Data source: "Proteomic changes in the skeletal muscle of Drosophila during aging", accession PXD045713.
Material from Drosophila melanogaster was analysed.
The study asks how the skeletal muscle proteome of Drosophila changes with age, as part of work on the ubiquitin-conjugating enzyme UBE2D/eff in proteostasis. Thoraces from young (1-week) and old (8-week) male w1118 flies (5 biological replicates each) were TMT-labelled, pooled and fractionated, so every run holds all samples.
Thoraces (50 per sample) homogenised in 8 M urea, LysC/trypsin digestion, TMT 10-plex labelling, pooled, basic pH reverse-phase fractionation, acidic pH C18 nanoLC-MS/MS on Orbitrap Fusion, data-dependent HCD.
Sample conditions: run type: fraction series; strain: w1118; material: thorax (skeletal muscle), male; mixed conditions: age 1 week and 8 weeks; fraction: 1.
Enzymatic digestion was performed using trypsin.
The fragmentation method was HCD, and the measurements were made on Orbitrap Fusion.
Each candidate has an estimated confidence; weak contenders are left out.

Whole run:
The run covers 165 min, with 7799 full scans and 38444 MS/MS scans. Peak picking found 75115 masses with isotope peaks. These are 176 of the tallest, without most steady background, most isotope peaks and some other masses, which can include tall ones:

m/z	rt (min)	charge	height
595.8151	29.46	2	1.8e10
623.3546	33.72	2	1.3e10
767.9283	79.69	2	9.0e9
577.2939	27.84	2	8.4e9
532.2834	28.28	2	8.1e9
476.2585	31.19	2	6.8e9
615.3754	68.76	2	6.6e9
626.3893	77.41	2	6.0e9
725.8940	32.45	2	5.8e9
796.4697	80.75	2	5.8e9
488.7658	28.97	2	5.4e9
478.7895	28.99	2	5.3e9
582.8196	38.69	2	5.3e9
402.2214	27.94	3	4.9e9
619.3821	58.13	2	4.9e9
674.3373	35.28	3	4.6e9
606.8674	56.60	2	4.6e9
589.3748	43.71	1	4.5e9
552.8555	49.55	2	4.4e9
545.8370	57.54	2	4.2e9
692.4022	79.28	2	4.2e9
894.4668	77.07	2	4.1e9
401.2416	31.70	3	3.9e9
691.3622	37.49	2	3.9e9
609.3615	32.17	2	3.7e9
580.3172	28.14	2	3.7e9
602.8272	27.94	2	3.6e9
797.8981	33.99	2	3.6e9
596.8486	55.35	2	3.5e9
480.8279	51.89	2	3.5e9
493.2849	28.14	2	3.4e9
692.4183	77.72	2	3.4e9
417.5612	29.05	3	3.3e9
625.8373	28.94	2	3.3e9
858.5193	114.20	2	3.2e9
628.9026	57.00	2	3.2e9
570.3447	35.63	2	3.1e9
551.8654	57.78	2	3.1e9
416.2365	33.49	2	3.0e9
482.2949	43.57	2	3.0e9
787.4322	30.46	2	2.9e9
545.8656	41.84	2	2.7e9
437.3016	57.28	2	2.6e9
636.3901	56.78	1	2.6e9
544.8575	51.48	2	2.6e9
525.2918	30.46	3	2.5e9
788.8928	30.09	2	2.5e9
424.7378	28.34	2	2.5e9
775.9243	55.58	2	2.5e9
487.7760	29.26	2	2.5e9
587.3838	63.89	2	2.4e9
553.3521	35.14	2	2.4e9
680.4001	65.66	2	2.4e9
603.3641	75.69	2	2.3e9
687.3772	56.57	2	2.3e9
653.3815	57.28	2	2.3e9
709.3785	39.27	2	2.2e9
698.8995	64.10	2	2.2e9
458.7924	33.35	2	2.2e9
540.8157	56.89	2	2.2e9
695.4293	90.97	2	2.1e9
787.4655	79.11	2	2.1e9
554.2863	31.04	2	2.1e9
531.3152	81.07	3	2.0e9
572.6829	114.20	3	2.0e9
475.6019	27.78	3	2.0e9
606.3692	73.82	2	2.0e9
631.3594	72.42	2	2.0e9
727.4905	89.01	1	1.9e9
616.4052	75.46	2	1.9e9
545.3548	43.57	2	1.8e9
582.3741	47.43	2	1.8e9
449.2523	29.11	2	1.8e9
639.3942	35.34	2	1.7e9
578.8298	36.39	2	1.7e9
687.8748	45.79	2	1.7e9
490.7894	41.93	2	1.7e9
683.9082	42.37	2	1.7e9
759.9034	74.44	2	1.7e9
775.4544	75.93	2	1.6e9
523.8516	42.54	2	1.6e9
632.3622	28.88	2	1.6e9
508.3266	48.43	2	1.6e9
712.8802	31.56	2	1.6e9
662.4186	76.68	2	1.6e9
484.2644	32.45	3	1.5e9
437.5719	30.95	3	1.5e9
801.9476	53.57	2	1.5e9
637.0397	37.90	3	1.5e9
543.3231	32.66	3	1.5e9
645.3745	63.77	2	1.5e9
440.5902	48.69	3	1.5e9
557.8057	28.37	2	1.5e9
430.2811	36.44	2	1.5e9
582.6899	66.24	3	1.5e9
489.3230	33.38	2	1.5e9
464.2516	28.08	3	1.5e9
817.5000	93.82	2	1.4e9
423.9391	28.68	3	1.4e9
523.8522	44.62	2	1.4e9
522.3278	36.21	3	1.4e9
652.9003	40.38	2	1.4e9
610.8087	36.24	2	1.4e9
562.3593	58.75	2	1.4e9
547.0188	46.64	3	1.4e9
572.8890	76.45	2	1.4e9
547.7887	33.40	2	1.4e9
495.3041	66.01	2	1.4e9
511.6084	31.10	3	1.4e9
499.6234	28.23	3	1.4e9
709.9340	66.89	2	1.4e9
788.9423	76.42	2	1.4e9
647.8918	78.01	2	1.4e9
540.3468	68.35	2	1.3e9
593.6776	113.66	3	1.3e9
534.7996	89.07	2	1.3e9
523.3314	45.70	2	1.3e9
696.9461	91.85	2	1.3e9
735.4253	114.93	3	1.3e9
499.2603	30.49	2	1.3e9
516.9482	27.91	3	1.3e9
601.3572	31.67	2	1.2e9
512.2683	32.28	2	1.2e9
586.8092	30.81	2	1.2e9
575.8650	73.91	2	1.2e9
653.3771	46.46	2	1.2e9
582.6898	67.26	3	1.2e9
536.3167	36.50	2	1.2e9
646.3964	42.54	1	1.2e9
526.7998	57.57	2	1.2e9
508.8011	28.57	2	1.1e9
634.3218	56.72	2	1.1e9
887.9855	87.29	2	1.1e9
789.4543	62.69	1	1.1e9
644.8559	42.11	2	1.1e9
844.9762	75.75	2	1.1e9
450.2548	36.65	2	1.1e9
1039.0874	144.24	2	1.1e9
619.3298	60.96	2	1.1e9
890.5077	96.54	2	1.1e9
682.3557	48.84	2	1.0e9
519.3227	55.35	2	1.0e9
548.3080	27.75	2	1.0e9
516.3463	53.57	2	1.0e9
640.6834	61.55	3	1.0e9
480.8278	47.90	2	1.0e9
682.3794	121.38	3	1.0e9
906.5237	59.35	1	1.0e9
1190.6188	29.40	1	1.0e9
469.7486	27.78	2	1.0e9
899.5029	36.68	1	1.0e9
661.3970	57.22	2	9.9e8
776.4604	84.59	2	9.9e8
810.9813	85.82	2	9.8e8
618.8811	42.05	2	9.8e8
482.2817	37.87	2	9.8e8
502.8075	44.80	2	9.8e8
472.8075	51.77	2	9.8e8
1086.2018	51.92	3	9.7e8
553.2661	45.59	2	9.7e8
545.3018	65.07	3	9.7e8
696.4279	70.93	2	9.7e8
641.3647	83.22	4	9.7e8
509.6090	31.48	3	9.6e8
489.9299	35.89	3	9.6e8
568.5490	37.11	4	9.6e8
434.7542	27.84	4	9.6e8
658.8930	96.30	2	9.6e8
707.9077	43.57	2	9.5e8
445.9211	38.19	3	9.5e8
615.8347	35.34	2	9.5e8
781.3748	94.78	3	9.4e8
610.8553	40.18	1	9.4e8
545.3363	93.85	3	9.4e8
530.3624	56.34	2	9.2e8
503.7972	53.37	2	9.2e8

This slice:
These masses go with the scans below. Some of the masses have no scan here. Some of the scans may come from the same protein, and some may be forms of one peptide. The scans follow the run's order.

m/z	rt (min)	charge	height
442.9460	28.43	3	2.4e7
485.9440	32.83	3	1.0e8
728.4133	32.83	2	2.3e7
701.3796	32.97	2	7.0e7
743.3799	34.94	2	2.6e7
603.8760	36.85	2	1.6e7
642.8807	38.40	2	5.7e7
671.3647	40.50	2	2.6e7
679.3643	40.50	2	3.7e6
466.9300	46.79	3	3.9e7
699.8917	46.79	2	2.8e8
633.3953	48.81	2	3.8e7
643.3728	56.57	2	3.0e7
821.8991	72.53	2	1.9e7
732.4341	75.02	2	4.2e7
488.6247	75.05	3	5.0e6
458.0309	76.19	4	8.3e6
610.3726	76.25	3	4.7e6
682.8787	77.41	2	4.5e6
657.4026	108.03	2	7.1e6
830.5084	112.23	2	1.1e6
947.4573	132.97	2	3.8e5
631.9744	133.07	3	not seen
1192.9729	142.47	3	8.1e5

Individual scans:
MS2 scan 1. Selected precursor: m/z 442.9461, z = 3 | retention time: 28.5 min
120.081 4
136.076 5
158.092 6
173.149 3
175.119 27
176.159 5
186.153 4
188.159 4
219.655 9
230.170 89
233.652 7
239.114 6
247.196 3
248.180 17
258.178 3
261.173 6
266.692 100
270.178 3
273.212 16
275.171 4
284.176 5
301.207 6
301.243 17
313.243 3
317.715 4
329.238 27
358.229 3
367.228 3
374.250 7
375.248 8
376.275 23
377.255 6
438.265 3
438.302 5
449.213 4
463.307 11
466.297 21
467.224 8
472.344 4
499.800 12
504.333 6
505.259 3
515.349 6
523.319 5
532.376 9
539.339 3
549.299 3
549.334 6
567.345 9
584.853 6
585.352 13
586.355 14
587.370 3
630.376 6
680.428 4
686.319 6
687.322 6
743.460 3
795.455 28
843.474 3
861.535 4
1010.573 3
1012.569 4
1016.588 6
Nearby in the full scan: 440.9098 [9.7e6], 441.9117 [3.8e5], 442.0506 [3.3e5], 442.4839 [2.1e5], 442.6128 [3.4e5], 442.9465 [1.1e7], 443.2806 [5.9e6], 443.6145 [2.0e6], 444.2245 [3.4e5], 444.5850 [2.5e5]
Annotation: 175.12 (y1+), 532.38 (y2+), 266.69 (y2++), 861.54 (y5+), 499.80 (y6++), 329.24 (b1+), 466.30 (b2+), 233.65 (b2++), 795.46 (b5+), 158.09 (y1-NH3+), 515.35 (y2-NH3+), 258.18 (y2-NH3++), 301.24 (a1+), 438.30 (a2+), 467.22 (int(HISE)), 230.17 (tag ion)
Call: [+229.1629]-VHISEK[+229.1629]R (fairly confident)
Protein: LD43035p (Dmel\CG6791, Q8T007)

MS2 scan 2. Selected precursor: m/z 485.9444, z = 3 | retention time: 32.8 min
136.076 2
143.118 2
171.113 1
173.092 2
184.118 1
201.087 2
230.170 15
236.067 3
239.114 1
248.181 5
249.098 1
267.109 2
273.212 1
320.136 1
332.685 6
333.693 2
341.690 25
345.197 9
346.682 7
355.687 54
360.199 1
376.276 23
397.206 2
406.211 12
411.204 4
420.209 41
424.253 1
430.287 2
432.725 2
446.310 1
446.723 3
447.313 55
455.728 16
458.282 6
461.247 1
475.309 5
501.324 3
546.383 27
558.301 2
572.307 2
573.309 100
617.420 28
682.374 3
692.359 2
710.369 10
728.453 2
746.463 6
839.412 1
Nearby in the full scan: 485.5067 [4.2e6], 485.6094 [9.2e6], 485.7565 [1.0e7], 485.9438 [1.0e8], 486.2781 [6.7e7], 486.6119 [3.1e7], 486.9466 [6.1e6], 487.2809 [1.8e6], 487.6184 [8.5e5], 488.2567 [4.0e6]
Annotation: 376.28 (y1+), 447.31 (y2+), 546.38 (y3+), 617.42 (y4+), 746.46 (y5+), 345.20 (b1+), 458.28 (b2+), 573.31 (b3+), 710.37 (b4+), 355.69 (b4++), 839.41 (b5+), 420.21 (b5++), 455.73 (b6++), 728.45 (y5-H2O+), 692.36 (b4-H2O+), 346.68 (b4-H2O++), 411.20 (b5-H2O++), 446.72 (b6-H2O++), 430.29 (a2+), 682.37 (a4+), 143.12 (int(AV-CO)), 171.11 (int(AV)), 173.09 (int(EA-CO)), 201.09 (int(EA)), 239.11 (int(HE-CO)), 249.10 (int(HE-H2O)), 267.11 (int(HE)), 230.17 (tag ion)
Call: [+229.1629]-DLDHEAVAK[+229.1629] (confident)
Protein: RE09158p (ltl, Q86P15)

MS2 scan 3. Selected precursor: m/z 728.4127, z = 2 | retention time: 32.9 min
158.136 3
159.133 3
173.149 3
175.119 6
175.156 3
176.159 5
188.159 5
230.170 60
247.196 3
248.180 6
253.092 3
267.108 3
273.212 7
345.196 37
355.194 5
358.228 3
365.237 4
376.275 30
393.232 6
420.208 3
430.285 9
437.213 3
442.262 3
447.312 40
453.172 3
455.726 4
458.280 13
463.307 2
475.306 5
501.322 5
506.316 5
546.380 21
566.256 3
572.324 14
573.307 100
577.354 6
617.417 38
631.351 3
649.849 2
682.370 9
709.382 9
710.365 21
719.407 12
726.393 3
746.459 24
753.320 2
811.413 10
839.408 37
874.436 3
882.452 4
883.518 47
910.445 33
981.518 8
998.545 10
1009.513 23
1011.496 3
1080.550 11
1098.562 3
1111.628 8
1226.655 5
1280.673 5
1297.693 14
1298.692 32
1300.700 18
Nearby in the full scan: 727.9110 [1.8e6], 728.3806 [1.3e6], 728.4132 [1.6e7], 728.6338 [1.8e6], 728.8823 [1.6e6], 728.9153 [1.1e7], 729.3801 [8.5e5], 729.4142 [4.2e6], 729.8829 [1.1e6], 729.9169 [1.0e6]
The same neutral mass as scan 2, in a different charge state and at about the same time. The peaks in common include that scan's b5+, b5++, b6++, y1+, y2+, y3+, y4+ and y5+.
Annotation: 376.28 (y1+), 447.31 (y2+), 546.38 (y3+), 617.42 (y4+), 746.46 (y5+), 883.52 (y6+), 442.26 (y6++), 998.55 (y7+), 1111.63 (y8+), 345.20 (b1+), 458.28 (b2+), 573.31 (b3+), 710.37 (b4+), 839.41 (b5+), 420.21 (b5++), 910.45 (b6+), 455.73 (b6++), 1009.51 (b7+), 1080.55 (b8+), 981.52 (y7-NH3+), 430.29 (a2+), 682.37 (a4+), 811.41 (a5+), 882.45 (a6+), 719.41 (parent-H2O++), 253.09 (int(DH)), 267.11 (int(HE)), 437.21 (int(HEAV)), 453.17 (int(DHEA)), 230.17 (tag ion)
Call: [+229.1629]-DLDHEAVAK[+229.1629] (confident)
Protein: RE09158p (ltl, Q86P15)

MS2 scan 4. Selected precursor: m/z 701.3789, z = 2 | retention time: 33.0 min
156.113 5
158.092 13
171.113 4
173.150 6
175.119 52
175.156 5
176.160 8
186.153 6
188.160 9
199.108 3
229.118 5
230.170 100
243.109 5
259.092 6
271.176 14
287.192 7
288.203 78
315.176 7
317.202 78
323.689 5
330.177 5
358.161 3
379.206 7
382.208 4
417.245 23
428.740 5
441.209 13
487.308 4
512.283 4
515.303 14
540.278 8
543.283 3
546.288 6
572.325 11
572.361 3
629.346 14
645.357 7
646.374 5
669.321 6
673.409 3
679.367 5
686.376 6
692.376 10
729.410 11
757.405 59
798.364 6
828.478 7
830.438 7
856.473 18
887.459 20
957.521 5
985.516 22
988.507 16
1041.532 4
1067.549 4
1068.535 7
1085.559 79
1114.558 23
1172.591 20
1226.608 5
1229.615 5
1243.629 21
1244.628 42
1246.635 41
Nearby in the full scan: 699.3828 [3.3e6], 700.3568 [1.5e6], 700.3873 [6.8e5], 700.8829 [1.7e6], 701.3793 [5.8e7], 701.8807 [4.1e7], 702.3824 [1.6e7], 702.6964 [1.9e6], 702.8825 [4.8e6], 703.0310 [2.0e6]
Annotation: 175.12 (y1+), 288.20 (y2+), 417.25 (y3+), 546.29 (y4+), 645.36 (y5+), 830.44 (y7+), 887.46 (y8+), 988.51 (y9+), 1085.56 (y10+), 543.28 (y10++), 317.20 (b1+), 515.30 (b3+), 572.33 (b4+), 629.35 (b5+), 757.41 (b6+), 856.47 (b7+), 985.52 (b8+), 1114.56 (b9+), 158.09 (y1-NH3+), 271.18 (y2-NH3+), 1067.55 (y10-H2O+), 1068.54 (y10-NH3+), 487.31 (a3+), 729.41 (a6+), 828.48 (a7+), 957.52 (a8+), 692.38 (parent-H2O++), 171.11 (int(PT-CO)), 199.11 (int(PT)), 229.12 (int(VE)), 243.11 (int(GGQ)), 259.09 (int(EE)), 358.16 (int(VEE)), 441.21 (int(PTGGQ)), 540.28 (int(PTGGQV)), 230.17 (tag ion)
Call: [+229.1629]-SPTGGQVEELR (confident)
Protein: Uncharacterized protein, isoform T (CG3950, M9PDW8)

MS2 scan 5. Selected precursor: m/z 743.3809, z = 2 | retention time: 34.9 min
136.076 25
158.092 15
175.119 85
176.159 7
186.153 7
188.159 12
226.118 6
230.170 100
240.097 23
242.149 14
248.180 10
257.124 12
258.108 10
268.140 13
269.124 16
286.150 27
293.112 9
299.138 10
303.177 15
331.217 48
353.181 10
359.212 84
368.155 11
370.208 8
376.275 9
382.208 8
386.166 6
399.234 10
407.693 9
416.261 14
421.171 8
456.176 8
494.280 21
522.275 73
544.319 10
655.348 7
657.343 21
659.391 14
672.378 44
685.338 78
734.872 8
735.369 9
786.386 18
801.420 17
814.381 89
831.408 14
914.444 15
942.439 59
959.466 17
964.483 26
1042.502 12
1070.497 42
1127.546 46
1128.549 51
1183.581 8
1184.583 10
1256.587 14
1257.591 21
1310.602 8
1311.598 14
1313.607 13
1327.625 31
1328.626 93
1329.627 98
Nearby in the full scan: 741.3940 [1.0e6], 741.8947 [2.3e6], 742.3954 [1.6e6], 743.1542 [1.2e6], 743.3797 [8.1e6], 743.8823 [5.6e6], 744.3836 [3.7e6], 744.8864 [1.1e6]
Annotation: 175.12 (y1+), 303.18 (y2+), 416.26 (y3+), 544.32 (y4+), 672.38 (y5+), 801.42 (y6+), 964.48 (y7+), 1127.55 (y8+), 359.21 (b1+), 522.28 (b2+), 685.34 (b3+), 814.38 (b4+), 942.44 (b5+), 1070.50 (b6+), 1183.58 (b7+), 158.09 (y1-NH3+), 286.15 (y2-NH3+), 399.23 (y3-NH3+), 655.35 (y5-NH3+), 331.22 (a1+), 494.28 (a2+), 657.34 (a3+), 786.39 (a4+), 914.44 (a5+), 1042.50 (a6+), 734.87 (parent-NH3++), 240.10 (int(EQ-H2O)), 242.15 (int(QL)), 257.12 (int(QQ)), 258.11 (int(EQ)), 293.11 (int(YE)), 368.16 (int(EQQ-H2O)), 370.21 (int(QQL)), 386.17 (int(EQQ)), 421.17 (int(YEQ)), 456.18 (int(YYE)), 136.08 (immonium Y), 230.17 (tag ion), 735.37 (parent-NH3++ isotope), 1128.55 (y8+ isotope), 1184.58 (b7+ isotope)
Call: [+229.1629]-EYYEQQLQR (confident)
Protein: Uncharacterized protein, isoform T (CG3950, M9PDW8)

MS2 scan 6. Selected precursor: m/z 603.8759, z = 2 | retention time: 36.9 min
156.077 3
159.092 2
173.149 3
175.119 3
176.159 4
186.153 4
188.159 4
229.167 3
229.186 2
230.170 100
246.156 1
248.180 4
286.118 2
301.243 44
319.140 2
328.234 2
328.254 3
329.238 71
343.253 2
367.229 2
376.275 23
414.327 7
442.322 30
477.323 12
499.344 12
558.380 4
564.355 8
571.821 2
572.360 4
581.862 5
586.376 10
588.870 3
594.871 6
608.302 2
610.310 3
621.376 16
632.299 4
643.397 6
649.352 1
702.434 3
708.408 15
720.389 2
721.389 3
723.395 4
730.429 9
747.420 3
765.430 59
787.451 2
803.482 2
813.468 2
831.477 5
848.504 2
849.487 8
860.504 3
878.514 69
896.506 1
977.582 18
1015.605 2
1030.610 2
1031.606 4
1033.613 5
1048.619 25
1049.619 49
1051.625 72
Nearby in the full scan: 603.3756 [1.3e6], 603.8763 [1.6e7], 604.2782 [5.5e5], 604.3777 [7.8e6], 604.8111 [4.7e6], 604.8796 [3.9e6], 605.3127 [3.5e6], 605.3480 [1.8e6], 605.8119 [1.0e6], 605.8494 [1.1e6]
Annotation: 376.28 (y1+), 477.32 (y2+), 564.36 (y3+), 621.38 (y4+), 708.41 (y5+), 765.43 (y6+), 878.51 (y7+), 329.24 (b1+), 442.32 (b2+), 499.34 (b3+), 586.38 (b4+), 643.40 (b5+), 730.43 (b6+), 831.48 (b7+), 747.42 (y6-H2O+), 860.50 (y7-H2O+), 813.47 (b7-H2O+), 301.24 (a1+), 414.33 (a2+), 558.38 (a4+), 702.43 (a6+), 803.48 (a7+), 594.87 (parent-H2O++), 230.17 (tag ion)
Call: [+229.1629]-VIGSGSTK[+229.1629] (confident)
Protein: Uncharacterized protein, isoform D (Dmel\CG18304, M9PCE3)

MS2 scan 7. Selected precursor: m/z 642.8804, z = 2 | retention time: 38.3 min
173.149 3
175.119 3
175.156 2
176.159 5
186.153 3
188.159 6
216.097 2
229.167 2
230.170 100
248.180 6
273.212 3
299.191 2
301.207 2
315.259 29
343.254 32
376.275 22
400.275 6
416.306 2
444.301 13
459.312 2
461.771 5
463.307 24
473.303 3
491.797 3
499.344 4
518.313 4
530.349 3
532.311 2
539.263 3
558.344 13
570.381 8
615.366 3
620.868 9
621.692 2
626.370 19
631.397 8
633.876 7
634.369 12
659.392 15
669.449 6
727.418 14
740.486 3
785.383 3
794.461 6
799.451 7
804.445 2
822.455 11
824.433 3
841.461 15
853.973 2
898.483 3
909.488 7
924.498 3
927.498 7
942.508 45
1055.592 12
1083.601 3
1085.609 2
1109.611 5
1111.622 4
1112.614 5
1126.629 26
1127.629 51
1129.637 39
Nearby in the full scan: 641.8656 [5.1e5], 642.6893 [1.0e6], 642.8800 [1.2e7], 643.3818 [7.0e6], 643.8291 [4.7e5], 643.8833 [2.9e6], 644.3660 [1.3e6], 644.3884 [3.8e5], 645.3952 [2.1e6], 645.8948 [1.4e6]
Annotation: 376.28 (y1+), 463.31 (y2+), 626.37 (y3+), 727.42 (y4+), 841.46 (y5+), 942.51 (y6+), 343.25 (b1+), 444.30 (b2+), 558.34 (b3+), 659.39 (b4+), 822.46 (b5+), 909.49 (b6+), 824.43 (y5-NH3+), 924.50 (y6-H2O+), 804.45 (b5-H2O+), 315.26 (a1+), 416.31 (a2+), 530.35 (a3+), 631.40 (a4+), 794.46 (a5+), 633.88 (parent-H2O++), 634.37 (parent-NH3++), 216.10 (int(TN)), 230.17 (tag ion)
Call: [+229.1629]-ITNTYSK[+229.1629] (confident)
Protein: Uncharacterized protein, isoform T (CG3950, M9PDW8)

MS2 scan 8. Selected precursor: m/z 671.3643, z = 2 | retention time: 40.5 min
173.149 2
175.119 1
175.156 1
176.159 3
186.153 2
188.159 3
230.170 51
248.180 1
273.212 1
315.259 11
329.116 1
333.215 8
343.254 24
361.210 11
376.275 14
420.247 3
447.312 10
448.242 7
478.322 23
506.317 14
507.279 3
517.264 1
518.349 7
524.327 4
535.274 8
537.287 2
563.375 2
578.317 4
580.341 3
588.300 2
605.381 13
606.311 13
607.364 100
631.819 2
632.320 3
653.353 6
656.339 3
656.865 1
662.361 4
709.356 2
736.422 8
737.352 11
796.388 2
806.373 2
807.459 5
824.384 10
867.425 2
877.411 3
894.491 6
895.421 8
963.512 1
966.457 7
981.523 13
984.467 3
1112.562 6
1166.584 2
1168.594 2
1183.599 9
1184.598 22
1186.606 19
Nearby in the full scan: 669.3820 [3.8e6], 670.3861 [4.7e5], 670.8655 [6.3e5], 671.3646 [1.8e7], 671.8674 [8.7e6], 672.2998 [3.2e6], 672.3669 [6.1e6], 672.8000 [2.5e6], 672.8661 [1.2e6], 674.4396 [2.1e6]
Annotation: 376.28 (y1+), 447.31 (y2+), 518.35 (y3+), 605.38 (y4+), 736.42 (y5+), 807.46 (y6+), 894.49 (y7+), 981.52 (y8+), 361.21 (b1+), 448.24 (b2+), 535.27 (b3+), 606.31 (b4+), 737.35 (b5+), 824.38 (b6+), 895.42 (b7+), 966.46 (b8+), 963.51 (y8-H2O+), 517.26 (b3-H2O+), 588.30 (b4-H2O+), 806.37 (b6-H2O+), 877.41 (b7-H2O+), 333.22 (a1+), 420.25 (a2+), 507.28 (a3+), 578.32 (a4+), 709.36 (a5+), 796.39 (a6+), 867.43 (a7+), 662.36 (parent-H2O++), 230.17 (tag ion)
Call: [+229.1629]-MSSAMSAAK[+229.1629] (confident)
Protein: Malate dehydrogenase (Mdh1, Q8MQS7)

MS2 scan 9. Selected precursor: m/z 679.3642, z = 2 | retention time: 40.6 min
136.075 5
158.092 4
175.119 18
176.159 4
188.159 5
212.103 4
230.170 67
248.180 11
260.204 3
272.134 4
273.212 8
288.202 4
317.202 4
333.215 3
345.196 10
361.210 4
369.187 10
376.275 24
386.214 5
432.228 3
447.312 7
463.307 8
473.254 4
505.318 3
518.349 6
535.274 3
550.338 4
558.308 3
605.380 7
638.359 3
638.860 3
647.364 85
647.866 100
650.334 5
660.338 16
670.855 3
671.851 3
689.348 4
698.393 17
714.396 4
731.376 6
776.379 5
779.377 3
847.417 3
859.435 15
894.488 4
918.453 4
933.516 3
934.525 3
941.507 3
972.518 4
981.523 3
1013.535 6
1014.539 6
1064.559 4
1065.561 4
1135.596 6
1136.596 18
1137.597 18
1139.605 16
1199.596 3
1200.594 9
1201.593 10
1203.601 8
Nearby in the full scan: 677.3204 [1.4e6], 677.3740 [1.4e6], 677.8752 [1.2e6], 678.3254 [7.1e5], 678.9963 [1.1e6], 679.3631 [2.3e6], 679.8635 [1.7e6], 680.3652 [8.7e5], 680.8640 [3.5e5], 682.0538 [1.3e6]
Against scan 8, this peptide measures about 16.00 Da heavier. Shared peaks include scan 8's y1+, y2+, y3+, y4+, y7+ and y8+.
Annotation: 376.28 (y1+), 447.31 (y2+), 518.35 (y3+), 605.38 (y4+), 894.49 (y7+), 981.52 (y8+), 558.31 (b4-CH4SO+), 689.35 (b5-CH4SO+), 776.38 (b6-CH4SO+), 847.42 (b7-CH4SO+), 918.45 (b8-CH4SO+), 647.36 (parent-CH4SO++), 670.86 (parent-NH3++), 230.17 (tag ion), 647.87 (parent-CH4SO++ isotope)
Call: [+229.1629]-M[+15.9949]SSAMSAAK[+229.1629] (tentative); alternatively [+229.1629]-MSSAM[+15.9949]SAAK[+229.1629] (doubtful)
Protein: Malate dehydrogenase (Mdh1, Q8MQS7)

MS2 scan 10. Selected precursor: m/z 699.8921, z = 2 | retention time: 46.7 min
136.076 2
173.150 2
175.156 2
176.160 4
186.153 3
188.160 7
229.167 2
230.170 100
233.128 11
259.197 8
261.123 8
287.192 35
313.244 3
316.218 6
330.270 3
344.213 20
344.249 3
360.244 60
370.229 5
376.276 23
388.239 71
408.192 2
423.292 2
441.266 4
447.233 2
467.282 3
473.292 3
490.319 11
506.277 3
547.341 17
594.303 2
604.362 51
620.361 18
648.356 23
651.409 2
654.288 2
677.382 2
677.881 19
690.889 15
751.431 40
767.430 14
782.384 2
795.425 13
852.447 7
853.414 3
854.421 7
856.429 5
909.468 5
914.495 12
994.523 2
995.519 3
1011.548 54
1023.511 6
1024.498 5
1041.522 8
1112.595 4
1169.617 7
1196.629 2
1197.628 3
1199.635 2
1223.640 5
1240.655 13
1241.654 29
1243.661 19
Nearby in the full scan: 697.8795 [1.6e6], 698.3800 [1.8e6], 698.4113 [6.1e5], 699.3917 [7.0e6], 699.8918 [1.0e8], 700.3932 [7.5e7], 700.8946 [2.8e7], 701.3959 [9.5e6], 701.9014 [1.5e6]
Annotation: 376.28 (y1+), 490.32 (y2+), 547.34 (y3+), 604.36 (y4+), 751.43 (y5+), 914.50 (y6+), 1011.55 (y7+), 506.28 (y7++), 1112.60 (y8+), 287.19 (b1+), 388.24 (b2+), 648.36 (b4+), 795.43 (b5+), 852.45 (b6+), 909.47 (b7+), 1023.51 (b8+), 473.29 (y2-NH3+), 994.52 (y7-NH3+), 370.23 (b2-H2O+), 467.28 (b3-H2O+), 259.20 (a1+), 360.24 (a2+), 620.36 (a4+), 767.43 (a5+), 995.52 (a8+), 690.89 (parent-H2O++), 233.13 (int(PY-CO)), 261.12 (int(PY)), 408.19 (int(PYF)), 136.08 (immonium Y), 230.17 (tag ion)
Call: [+229.1629]-GTPYFGGNK[+229.1629] (confident)
Protein: LD27185p (GstO2, Q7K206)

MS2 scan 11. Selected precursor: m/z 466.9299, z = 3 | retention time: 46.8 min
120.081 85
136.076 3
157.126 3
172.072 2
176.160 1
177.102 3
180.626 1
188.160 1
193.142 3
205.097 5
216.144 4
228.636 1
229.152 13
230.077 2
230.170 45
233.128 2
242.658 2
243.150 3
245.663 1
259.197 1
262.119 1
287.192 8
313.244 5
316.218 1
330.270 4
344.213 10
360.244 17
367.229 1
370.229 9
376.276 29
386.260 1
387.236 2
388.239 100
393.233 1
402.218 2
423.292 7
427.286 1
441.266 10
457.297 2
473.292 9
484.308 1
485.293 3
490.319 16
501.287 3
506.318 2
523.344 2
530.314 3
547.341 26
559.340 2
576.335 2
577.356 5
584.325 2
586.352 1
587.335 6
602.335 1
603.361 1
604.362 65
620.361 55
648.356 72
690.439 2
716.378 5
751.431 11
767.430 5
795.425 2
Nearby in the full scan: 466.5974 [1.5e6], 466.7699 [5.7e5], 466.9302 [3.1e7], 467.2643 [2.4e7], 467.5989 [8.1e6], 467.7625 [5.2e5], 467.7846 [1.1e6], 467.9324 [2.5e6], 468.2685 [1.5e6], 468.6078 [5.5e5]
The same neutral mass as scan 10, at another charge and at about the same time. Shared peaks include scan 10's b2+, b4+, b5+, y1+, y2+, y3+, y4+ and y5+.
Annotation: 376.28 (y1+), 490.32 (y2+), 245.66 (y2++), 547.34 (y3+), 604.36 (y4+), 751.43 (y5+), 287.19 (b1+), 388.24 (b2+), 485.29 (b3+), 648.36 (b4+), 795.43 (b5+), 473.29 (y2-NH3+), 530.31 (y3-NH3+), 586.35 (y4-H2O+), 587.34 (y4-NH3+), 370.23 (b2-H2O+), 259.20 (a1+), 360.24 (a2+), 457.30 (a3+), 620.36 (a4+), 767.43 (a5+), 172.07 (int(GN)), 177.10 (int(FG-CO)), 205.10 (int(FG)), 262.12 (int(FGG)), 120.08 (immonium F), 136.08 (immonium Y), 230.17 (tag ion)
Call: [+229.1629]-GTPYFGGNK[+229.1629] (confident)
Protein: LD27185p (GstO2, Q7K206)

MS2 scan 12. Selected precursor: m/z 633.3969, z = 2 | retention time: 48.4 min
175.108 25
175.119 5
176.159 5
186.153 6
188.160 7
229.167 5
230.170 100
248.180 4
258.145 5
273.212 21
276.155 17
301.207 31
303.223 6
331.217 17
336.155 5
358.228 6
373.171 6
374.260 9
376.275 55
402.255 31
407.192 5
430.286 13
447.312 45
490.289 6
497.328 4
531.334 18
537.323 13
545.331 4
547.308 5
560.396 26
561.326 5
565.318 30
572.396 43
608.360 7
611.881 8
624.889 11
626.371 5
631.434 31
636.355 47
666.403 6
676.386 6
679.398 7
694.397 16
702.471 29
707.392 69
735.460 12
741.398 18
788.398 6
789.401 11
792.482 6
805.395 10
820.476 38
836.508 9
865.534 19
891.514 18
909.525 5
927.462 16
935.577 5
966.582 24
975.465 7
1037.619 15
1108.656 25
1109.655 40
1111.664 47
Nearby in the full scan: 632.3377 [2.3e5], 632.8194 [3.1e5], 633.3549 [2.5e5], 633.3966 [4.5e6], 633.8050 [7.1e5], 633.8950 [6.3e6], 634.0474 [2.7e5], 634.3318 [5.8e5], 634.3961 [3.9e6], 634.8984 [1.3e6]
Annotation: 376.28 (y1+), 572.40 (y3+), 735.46 (y4+), 836.51 (y5+), 935.58 (y6+), 331.22 (b1+), 430.29 (b2+), 531.33 (b3+), 694.40 (b4+), 676.39 (b4-H2O+), 303.22 (a1+), 666.40 (a4+), 624.89 (parent-NH3++), 230.17 (tag ion)
Call: [+229.1629]-TVTYPVK[+229.1629] (confident)
Protein: RH04334p (Vajk2, Q8SZM2)
Probably mixed in: [+229.1629]-ATYAAIAK[+229.1629], charge 2, m/z 633.89; its peaks: 402.26 (b2+), 447.31 (y2+), 560.40 (y3+), 565.32 (b3+), 631.43 (y4+), 636.36 (b4+), 702.47 (y5+), 707.39 (b5+), 820.48 (b6+), 865.53 (y6+), 891.51 (b7+), 966.58 (y7+)

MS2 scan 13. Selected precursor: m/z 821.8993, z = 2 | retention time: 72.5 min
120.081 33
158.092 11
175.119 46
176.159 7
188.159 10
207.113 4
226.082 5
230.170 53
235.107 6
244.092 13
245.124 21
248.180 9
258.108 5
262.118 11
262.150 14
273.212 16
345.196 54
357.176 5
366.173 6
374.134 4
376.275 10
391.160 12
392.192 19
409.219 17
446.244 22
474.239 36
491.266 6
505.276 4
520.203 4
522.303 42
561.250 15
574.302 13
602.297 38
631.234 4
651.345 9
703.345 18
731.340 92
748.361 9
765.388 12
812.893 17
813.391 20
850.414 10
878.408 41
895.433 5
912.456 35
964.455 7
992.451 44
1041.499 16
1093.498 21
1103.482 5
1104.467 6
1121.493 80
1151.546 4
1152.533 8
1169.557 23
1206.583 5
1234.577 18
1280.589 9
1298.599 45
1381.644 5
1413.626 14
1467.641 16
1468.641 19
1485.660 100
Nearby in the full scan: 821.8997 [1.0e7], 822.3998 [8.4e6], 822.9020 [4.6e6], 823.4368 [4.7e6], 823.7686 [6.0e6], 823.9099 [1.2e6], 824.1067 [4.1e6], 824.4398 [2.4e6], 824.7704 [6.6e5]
Annotation: 175.12 (y1+), 262.15 (y2+), 409.22 (y3+), 522.30 (y4+), 651.35 (y5+), 765.39 (y6+), 912.46 (y7+), 1041.50 (y8+), 1169.56 (y9+), 1298.60 (y10+), 345.20 (b1+), 474.24 (b2+), 602.30 (b3+), 731.34 (b4+), 878.41 (b5+), 992.45 (b6+), 1121.49 (b7+), 1234.58 (b8+), 1381.64 (b9+), 158.09 (y1-NH3+), 245.12 (y2-NH3+), 392.19 (y3-NH3+), 505.28 (y4-NH3+), 748.36 (y6-NH3+), 895.43 (y7-NH3+), 1151.55 (y9-H2O+), 1152.53 (y9-NH3+), 1280.59 (y10-H2O+), 1103.48 (b7-H2O+), 1104.47 (b7-NH3+), 446.24 (a2+), 574.30 (a3+), 703.35 (a4+), 850.41 (a5+), 964.46 (a6+), 1093.50 (a7+), 1206.58 (a8+), 812.89 (parent-H2O++), 813.39 (parent-NH3++), 207.11 (int(FS-CO)), 226.08 (int(NE-H2O)), 235.11 (int(FS)), 244.09 (int(NE)), 258.11 (int(EQ)), 262.12 (int(FN)), 357.18 (int(NEI)), 391.16 (int(EFN)), 520.20 (int(EFNE)), 120.08 (immonium F), 230.17 (tag ion)
Call: [+229.1629]-DEQEFNEIFSR (confident)
Protein: Lectin30A (lectin-30A, Q6GV01)

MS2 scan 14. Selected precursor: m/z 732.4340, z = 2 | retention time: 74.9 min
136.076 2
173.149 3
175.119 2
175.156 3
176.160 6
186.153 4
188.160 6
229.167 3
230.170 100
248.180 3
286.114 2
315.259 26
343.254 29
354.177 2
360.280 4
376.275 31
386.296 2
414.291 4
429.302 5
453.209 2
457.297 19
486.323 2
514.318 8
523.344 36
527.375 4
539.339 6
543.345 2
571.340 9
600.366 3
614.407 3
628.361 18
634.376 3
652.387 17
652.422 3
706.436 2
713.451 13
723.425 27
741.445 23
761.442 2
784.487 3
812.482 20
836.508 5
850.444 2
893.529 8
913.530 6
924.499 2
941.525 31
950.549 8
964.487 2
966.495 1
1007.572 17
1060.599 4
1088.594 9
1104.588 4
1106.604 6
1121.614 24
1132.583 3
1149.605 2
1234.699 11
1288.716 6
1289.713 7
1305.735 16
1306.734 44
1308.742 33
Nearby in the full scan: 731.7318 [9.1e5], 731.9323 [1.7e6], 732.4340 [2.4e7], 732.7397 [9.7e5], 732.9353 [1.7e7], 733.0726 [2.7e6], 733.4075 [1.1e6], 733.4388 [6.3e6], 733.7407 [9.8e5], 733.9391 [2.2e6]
Annotation: 376.28 (y1+), 523.34 (y2+), 652.39 (y3+), 723.43 (y4+), 836.51 (y5+), 893.53 (y6+), 950.55 (y7+), 1007.57 (y8+), 1121.61 (y9+), 343.25 (b1+), 457.30 (b2+), 514.32 (b3+), 571.34 (b4+), 628.36 (b5+), 741.45 (b6+), 812.48 (b7+), 941.53 (b8+), 1088.59 (b9+), 634.38 (y3-H2O+), 1104.59 (y9-NH3+), 924.50 (b8-NH3+), 315.26 (a1+), 429.30 (a2+), 486.32 (a3+), 543.35 (a4+), 600.37 (a5+), 713.45 (a6+), 784.49 (a7+), 913.53 (a8+), 1060.60 (a9+), 286.11 (int(NGGG)), 230.17 (tag ion)
Call: [+229.1629]-LNGGGLAEFK[+229.1629] (confident)
Protein: Uncharacterized protein, isoform T (CG3950, M9PDW8)

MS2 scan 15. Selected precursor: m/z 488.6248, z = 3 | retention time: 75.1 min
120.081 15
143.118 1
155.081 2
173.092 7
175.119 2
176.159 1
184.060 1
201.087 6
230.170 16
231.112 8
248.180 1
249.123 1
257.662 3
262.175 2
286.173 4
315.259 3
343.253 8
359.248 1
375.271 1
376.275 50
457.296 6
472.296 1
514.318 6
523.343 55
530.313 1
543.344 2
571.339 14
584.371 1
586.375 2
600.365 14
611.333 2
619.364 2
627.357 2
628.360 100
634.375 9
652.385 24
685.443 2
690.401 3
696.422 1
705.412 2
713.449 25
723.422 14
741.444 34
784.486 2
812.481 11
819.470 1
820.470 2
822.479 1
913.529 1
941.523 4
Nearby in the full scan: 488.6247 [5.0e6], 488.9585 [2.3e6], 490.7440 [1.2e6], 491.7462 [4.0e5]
The same neutral mass as scan 14, in a different charge state and at about the same time. Recurring here: scan 14's b5+, b6+, b7+, b8+, y1+, y2+, y3+ and y4+.
Annotation: 376.28 (y1+), 523.34 (y2+), 262.18 (y2++), 652.39 (y3+), 723.42 (y4+), 343.25 (b1+), 457.30 (b2+), 514.32 (b3+), 571.34 (b4+), 628.36 (b5+), 741.44 (b6+), 812.48 (b7+), 941.52 (b8+), 359.25 (y1-NH3+), 634.38 (y3-H2O+), 705.41 (y4-H2O+), 611.33 (b5-NH3+), 315.26 (a1+), 543.34 (a4+), 600.37 (a5+), 713.45 (a6+), 784.49 (a7+), 913.53 (a8+), 173.09 (int(AE-CO)), 201.09 (int(AE)), 120.08 (immonium F), 230.17 (tag ion)
Call: [+229.1629]-LNGGGLAEFK[+229.1629] (confident)
Protein: Uncharacterized protein, isoform T (CG3950, M9PDW8)

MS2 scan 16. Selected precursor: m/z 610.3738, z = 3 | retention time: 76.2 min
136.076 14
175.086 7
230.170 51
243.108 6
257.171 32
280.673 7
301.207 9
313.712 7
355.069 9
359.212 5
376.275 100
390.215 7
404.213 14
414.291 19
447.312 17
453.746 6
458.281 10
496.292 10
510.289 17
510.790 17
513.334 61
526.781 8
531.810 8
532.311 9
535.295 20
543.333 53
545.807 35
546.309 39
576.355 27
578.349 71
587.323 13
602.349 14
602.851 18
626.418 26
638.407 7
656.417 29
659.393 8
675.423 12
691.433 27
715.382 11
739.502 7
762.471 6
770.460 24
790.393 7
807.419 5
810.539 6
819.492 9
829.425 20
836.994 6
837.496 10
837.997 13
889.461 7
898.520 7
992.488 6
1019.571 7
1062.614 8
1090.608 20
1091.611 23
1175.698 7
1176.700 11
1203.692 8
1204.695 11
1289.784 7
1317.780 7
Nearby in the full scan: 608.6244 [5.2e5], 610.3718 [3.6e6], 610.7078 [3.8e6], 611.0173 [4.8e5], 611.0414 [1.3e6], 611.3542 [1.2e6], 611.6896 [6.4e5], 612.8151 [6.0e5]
Annotation: 376.28 (y1+), 513.33 (y2+), 257.17 (y2++), 626.42 (y3+), 313.71 (y3++), 739.50 (y4+), 810.54 (y5+), 807.42 (b4+), 404.21 (b4++), 453.75 (b5++), 1019.57 (b6+), 510.29 (b6++), 1090.61 (b7+), 545.81 (b7++), 1203.69 (b8+), 602.35 (b8++), 532.31 (b2-NH3+), 790.39 (b4-NH3+), 889.46 (b5-NH3+), 1062.61 (a7+), 1175.70 (a8+), 136.08 (immonium Y), 230.17 (tag ion), 510.79 (b6++ isotope), 546.31 (b7++ isotope), 602.85 (b8++ isotope), 1091.61 (b7+ isotope), 1204.70 (b8+ isotope)
Call: [+229.1629]-YREEVLAILHK[+229.1629] (confident)
Protein: SET domain-containing protein SmydA-8, isoform A (SmydA-8, O46040)

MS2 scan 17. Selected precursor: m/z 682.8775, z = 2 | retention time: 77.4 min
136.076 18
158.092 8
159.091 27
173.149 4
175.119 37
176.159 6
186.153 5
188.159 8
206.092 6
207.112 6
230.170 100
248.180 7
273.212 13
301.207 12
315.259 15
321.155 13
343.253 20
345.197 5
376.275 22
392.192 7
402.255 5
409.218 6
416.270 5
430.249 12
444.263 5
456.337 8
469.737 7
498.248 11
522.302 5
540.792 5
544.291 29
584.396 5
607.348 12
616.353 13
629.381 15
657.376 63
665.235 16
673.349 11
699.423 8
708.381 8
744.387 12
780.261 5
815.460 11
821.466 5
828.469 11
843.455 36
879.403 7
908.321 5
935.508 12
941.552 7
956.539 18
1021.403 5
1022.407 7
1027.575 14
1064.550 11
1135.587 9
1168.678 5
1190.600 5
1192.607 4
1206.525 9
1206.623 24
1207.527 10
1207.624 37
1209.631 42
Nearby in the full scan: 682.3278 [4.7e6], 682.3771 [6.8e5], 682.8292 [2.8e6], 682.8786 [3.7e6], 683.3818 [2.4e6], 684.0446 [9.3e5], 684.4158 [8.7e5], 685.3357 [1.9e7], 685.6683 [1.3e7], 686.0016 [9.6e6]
Annotation: 175.12 (y1+), 409.22 (y3+), 522.30 (y4+), 708.38 (y5+), 821.47 (y6+), 935.51 (y7+), 1064.55 (y8+), 301.21 (b1+), 430.25 (b2+), 544.29 (b3+), 657.38 (b4+), 843.46 (b5+), 956.54 (b6+), 1027.58 (b7+), 158.09 (y1-NH3+), 321.16 (y2-NH3+), 392.19 (y3-NH3+), 273.21 (a1+), 402.26 (a2+), 629.38 (a4+), 815.46 (a5+), 136.08 (immonium Y), 159.09 (immonium W), 230.17 (tag ion)
Call: [+229.1629]-AENLWLAYR (confident)
Protein: Lipid droplet defective, isoform E (ldd, X2JG15)

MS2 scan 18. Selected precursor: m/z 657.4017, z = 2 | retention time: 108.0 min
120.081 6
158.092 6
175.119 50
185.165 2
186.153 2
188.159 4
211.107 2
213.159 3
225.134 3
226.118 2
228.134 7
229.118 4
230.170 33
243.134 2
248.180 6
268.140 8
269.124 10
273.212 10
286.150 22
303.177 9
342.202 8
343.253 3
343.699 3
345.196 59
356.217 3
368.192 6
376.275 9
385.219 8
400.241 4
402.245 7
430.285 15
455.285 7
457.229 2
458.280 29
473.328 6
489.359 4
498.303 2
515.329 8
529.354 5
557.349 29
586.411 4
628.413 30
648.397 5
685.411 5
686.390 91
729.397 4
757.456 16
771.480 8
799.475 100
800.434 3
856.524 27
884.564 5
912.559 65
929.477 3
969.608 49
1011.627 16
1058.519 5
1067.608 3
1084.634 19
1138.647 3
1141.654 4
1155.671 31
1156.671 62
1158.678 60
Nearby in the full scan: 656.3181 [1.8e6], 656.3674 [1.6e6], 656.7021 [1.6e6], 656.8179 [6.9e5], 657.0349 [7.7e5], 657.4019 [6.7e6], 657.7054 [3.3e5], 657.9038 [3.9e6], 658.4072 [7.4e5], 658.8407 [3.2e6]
Annotation: 175.12 (y1+), 303.18 (y2+), 402.25 (y3+), 515.33 (y4+), 628.41 (y5+), 757.46 (y6+), 856.52 (y7+), 969.61 (y8+), 345.20 (b1+), 458.28 (b2+), 557.35 (b3+), 686.39 (b4+), 799.48 (b5+), 912.56 (b6+), 1011.63 (b7+), 158.09 (y1-NH3+), 286.15 (y2-NH3+), 385.22 (y3-NH3+), 498.30 (y4-NH3+), 430.29 (a2+), 529.35 (a3+), 771.48 (a5+), 884.56 (a6+), 648.40 (parent-H2O++), 185.17 (int(IV-CO)), 211.11 (int(VE-H2O)), 213.16 (int(IV)), 228.13 (int(VQ)), 229.12 (int(VE)), 243.13 (int(EL)), 342.20 (int(IVE)), 356.22 (int(ELL)), 455.29 (int(IVEL)), 230.17 (tag ion)
Call: [+229.1629]-DIVELLVQR (confident)
Protein: Ankyrin repeat-rich membrane spanning, isoform P (Arms, Q9W2I0)

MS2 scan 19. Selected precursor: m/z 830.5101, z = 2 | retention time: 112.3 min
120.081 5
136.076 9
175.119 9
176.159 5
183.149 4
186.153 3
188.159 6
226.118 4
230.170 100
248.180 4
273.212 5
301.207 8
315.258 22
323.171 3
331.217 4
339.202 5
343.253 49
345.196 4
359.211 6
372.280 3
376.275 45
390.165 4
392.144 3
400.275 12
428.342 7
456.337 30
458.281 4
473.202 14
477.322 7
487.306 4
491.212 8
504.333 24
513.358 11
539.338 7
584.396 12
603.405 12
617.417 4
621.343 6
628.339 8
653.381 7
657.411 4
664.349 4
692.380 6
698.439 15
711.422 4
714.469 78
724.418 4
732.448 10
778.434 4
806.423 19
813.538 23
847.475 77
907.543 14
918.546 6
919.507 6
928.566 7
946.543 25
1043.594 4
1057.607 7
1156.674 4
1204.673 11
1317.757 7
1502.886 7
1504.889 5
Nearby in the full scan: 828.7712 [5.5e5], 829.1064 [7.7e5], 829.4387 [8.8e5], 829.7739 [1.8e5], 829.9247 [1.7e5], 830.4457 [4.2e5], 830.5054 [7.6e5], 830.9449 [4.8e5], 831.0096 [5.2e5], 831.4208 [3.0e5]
Annotation: 376.28 (y1+), 504.33 (y2+), 617.42 (y3+), 714.47 (y4+), 813.54 (y5+), 928.57 (y6+), 1057.61 (y7+), 1204.67 (y8+), 1317.76 (y9+), 343.25 (b1+), 456.34 (b2+), 603.41 (b3+), 732.45 (b4+), 847.48 (b5+), 946.54 (b6+), 1043.59 (b7+), 1156.67 (b8+), 487.31 (y2-NH3+), 315.26 (a1+), 428.34 (a2+), 918.55 (a6+), 339.20 (int(PIQ)), 392.14 (int(FED)), 491.21 (int(FEDV)), 120.08 (immonium F), 230.17 (tag ion)
Call: [+229.1629]-LIFEDVPIQK[+229.1629] (confident)
Protein: RNA helicase aquarius (salsa, Q7KSN8)

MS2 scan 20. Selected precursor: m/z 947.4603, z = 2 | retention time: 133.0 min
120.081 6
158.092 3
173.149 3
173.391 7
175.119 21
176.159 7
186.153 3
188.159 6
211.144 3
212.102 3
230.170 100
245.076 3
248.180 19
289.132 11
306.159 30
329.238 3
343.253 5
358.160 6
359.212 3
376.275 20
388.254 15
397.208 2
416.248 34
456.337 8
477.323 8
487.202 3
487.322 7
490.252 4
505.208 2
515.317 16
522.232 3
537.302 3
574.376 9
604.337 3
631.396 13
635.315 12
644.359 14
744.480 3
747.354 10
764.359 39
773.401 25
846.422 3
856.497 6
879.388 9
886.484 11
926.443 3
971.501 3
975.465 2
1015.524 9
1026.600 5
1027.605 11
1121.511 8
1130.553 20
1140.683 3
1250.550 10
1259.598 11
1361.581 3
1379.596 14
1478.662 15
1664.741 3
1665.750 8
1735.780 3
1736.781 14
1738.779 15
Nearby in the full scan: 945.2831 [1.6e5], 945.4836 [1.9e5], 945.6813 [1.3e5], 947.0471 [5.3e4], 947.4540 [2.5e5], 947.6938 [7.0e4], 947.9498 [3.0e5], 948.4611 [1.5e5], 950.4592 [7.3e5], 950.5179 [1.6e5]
Annotation: 175.12 (y1+), 306.16 (y2+), 522.23 (y4+), 635.32 (y5+), 764.36 (y6+), 879.39 (y7+), 1121.51 (y9+), 1250.55 (y10+), 1379.60 (y11+), 1478.66 (y12+), 416.25 (b1+), 515.32 (b2+), 644.36 (b3+), 773.40 (b4+), 886.48 (b5+), 1015.52 (b6+), 1130.55 (b7+), 1259.60 (b8+), 158.09 (y1-NH3+), 289.13 (y2-NH3+), 505.21 (y4-NH3+), 1361.58 (y11-H2O+), 388.25 (a1+), 487.32 (a2+), 245.08 (int(ED)), 358.16 (int(VEE)), 487.20 (int(ELED)), 230.17 (tag ion)
Call: [+229.1629]-WVEELEDEISEMR (confident)
Protein: Uncharacterized protein, isoform D (Dmel\CG18304, M9PCE3)

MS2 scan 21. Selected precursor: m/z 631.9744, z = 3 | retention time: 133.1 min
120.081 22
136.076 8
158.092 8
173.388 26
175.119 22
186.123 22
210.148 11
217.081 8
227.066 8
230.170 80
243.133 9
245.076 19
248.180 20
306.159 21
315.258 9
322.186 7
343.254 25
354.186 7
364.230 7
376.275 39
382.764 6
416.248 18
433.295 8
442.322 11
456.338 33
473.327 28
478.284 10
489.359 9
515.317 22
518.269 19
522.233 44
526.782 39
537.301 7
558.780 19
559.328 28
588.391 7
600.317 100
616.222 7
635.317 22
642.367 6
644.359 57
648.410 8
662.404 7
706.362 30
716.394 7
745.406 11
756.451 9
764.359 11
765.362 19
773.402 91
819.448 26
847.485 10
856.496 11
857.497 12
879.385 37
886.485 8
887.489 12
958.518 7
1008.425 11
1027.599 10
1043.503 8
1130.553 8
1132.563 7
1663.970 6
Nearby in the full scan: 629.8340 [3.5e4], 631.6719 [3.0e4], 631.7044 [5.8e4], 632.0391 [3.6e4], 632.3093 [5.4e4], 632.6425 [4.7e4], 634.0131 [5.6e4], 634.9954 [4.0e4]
Same neutral mass as scan 20, in a different charge state and at about the same time. Shared peaks include scan 20's b5+, b7+, y1+, y2+, y4+, y5+, y6+ and y7+.
Annotation: 175.12 (y1+), 306.16 (y2+), 522.23 (y4+), 635.32 (y5+), 764.36 (y6+), 879.39 (y7+), 1008.43 (y8+), 416.25 (b1+), 515.32 (b2+), 644.36 (b3+), 773.40 (b4+), 886.49 (b5+), 1130.55 (b7+), 158.09 (y1-NH3+), 745.41 (a4+), 230.17 (tag ion)
Call: [+229.1629]-WVEELEDEISEMR (confident)
Protein: Uncharacterized protein, isoform D (Dmel\CG18304, M9PCE3)

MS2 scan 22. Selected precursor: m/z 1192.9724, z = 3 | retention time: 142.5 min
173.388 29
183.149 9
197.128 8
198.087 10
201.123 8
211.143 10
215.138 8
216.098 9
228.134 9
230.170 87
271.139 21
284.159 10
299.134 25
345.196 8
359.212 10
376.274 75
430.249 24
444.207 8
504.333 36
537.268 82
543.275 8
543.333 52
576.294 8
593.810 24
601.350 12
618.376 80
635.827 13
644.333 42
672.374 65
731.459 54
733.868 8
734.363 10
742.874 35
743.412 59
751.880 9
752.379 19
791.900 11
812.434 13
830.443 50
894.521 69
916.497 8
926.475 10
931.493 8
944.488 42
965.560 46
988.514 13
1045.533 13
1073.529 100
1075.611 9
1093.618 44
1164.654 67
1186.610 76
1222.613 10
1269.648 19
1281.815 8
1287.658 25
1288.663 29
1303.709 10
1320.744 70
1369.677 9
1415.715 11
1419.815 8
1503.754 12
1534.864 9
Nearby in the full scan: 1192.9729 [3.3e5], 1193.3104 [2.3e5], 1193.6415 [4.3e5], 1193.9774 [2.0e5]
Annotation: 376.27 (y1+), 504.33 (y2+), 618.38 (y3+), 731.46 (y4+), 894.52 (y5+), 965.56 (y6+), 1093.62 (y7+), 1164.65 (y8+), 1320.74 (y10+), 1419.82 (y11+), 359.21 (b1+), 430.25 (b2+), 543.33 (b3+), 672.37 (b4+), 743.41 (b5+), 830.44 (b6+), 944.49 (b7+), 1073.53 (b8+), 1186.61 (b9+), 1287.66 (b10+), 1415.72 (b11+), 601.35 (y3-NH3+), 1303.71 (y10-NH3+), 812.43 (b6-H2O+), 926.48 (b7-H2O+), 1269.65 (b10-H2O+), 916.50 (a7+), 1045.53 (a8+), 197.13 (int(LT-H2O)), 198.09 (int(QS-H2O)), 201.12 (int(SL)), 215.14 (int(LT)), 216.10 (int(QS)), 228.13 (int(LN)), 271.14 (int(NVG)), 444.21 (int(SNEL)), 230.17 (tag ion), 1288.66 (b10+ isotope)
Call: [+229.1629]-EAIEASNELTQSLVDTLNVGVAQAYLNQK[+229.1629] (confident)
Protein: Biogenesis of lysosome-related organelles complex 1 subunit 1 (Blos1, A1Z9S1)

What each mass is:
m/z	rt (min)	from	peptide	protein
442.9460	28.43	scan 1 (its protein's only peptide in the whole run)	[+229.1629]-VHISEK[+229.1629]R	LD43035p (Q8T007) (rests on one peptide)
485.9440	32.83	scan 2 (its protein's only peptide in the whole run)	[+229.1629]-DLDHEAVAK[+229.1629]	ltl (rests on one peptide)
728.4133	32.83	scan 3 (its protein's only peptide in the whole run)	[+229.1629]-DLDHEAVAK[+229.1629]	ltl (rests on one peptide)
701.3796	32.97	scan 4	[+229.1629]-SPTGGQVEELR	Uncharacterized protein, isoform T (M9PDW8)
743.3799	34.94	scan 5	[+229.1629]-EYYEQQLQR	Uncharacterized protein, isoform T (M9PDW8)
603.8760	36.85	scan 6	[+229.1629]-VIGSGSTK[+229.1629]	Uncharacterized protein, isoform D (M9PCE3)
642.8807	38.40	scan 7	[+229.1629]-ITNTYSK[+229.1629]	Uncharacterized protein, isoform T (M9PDW8)
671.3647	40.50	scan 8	[+229.1629]-MSSAMSAAK[+229.1629]	Mdh1
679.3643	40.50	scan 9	[+229.1629]-M[+15.9949]SSAMSAAK[+229.1629] (site uncertain)	Mdh1
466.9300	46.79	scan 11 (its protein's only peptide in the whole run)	[+229.1629]-GTPYFGGNK[+229.1629]	GstO2 (rests on one peptide)
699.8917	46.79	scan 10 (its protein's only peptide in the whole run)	[+229.1629]-GTPYFGGNK[+229.1629]	GstO2 (rests on one peptide)
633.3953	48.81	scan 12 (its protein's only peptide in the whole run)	[+229.1629]-TVTYPVK[+229.1629]	Vajk2 (rests on one peptide)
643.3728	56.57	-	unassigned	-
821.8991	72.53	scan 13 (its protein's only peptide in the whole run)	[+229.1629]-DEQEFNEIFSR	lectin-30A (rests on one peptide)
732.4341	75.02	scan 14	[+229.1629]-LNGGGLAEFK[+229.1629]	Uncharacterized protein, isoform T (M9PDW8)
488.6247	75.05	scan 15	[+229.1629]-LNGGGLAEFK[+229.1629]	Uncharacterized protein, isoform T (M9PDW8)
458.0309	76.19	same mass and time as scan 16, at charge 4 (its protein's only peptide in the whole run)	[+229.1629]-YREEVLAILHK[+229.1629]	SmydA-8 (rests on one peptide)
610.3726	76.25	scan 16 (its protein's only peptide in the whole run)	[+229.1629]-YREEVLAILHK[+229.1629]	SmydA-8 (rests on one peptide)
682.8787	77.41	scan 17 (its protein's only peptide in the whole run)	[+229.1629]-AENLWLAYR	ldd (rests on one peptide)
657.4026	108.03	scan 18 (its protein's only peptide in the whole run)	[+229.1629]-DIVELLVQR	Arms (rests on one peptide)
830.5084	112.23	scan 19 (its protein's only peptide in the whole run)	[+229.1629]-LIFEDVPIQK[+229.1629]	salsa (rests on one peptide)
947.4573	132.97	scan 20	[+229.1629]-WVEELEDEISEMR	Uncharacterized protein, isoform D (M9PCE3)
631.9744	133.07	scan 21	[+229.1629]-WVEELEDEISEMR	Uncharacterized protein, isoform D (M9PCE3)
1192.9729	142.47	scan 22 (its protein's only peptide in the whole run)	[+229.1629]-EAIEASNELTQSLVDTLNVGVAQAYLNQK[+229.1629]	Blos1 (rests on one peptide)

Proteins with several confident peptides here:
- Scans 4, 5, 7, 14 and 15: 4 peptides of Uncharacterized protein, isoform T (CG3950, M9PDW8). These scans cover residues 153-162, 3102-3108, 3934-3942 and 4873-4883 of its 5182 residues.
- Scans 6, 20 and 21: 2 peptides of Uncharacterized protein, isoform D (Dmel\CG18304, M9PCE3). These scans cover residues 949-961 and 1445-1452 of its 1901 residues.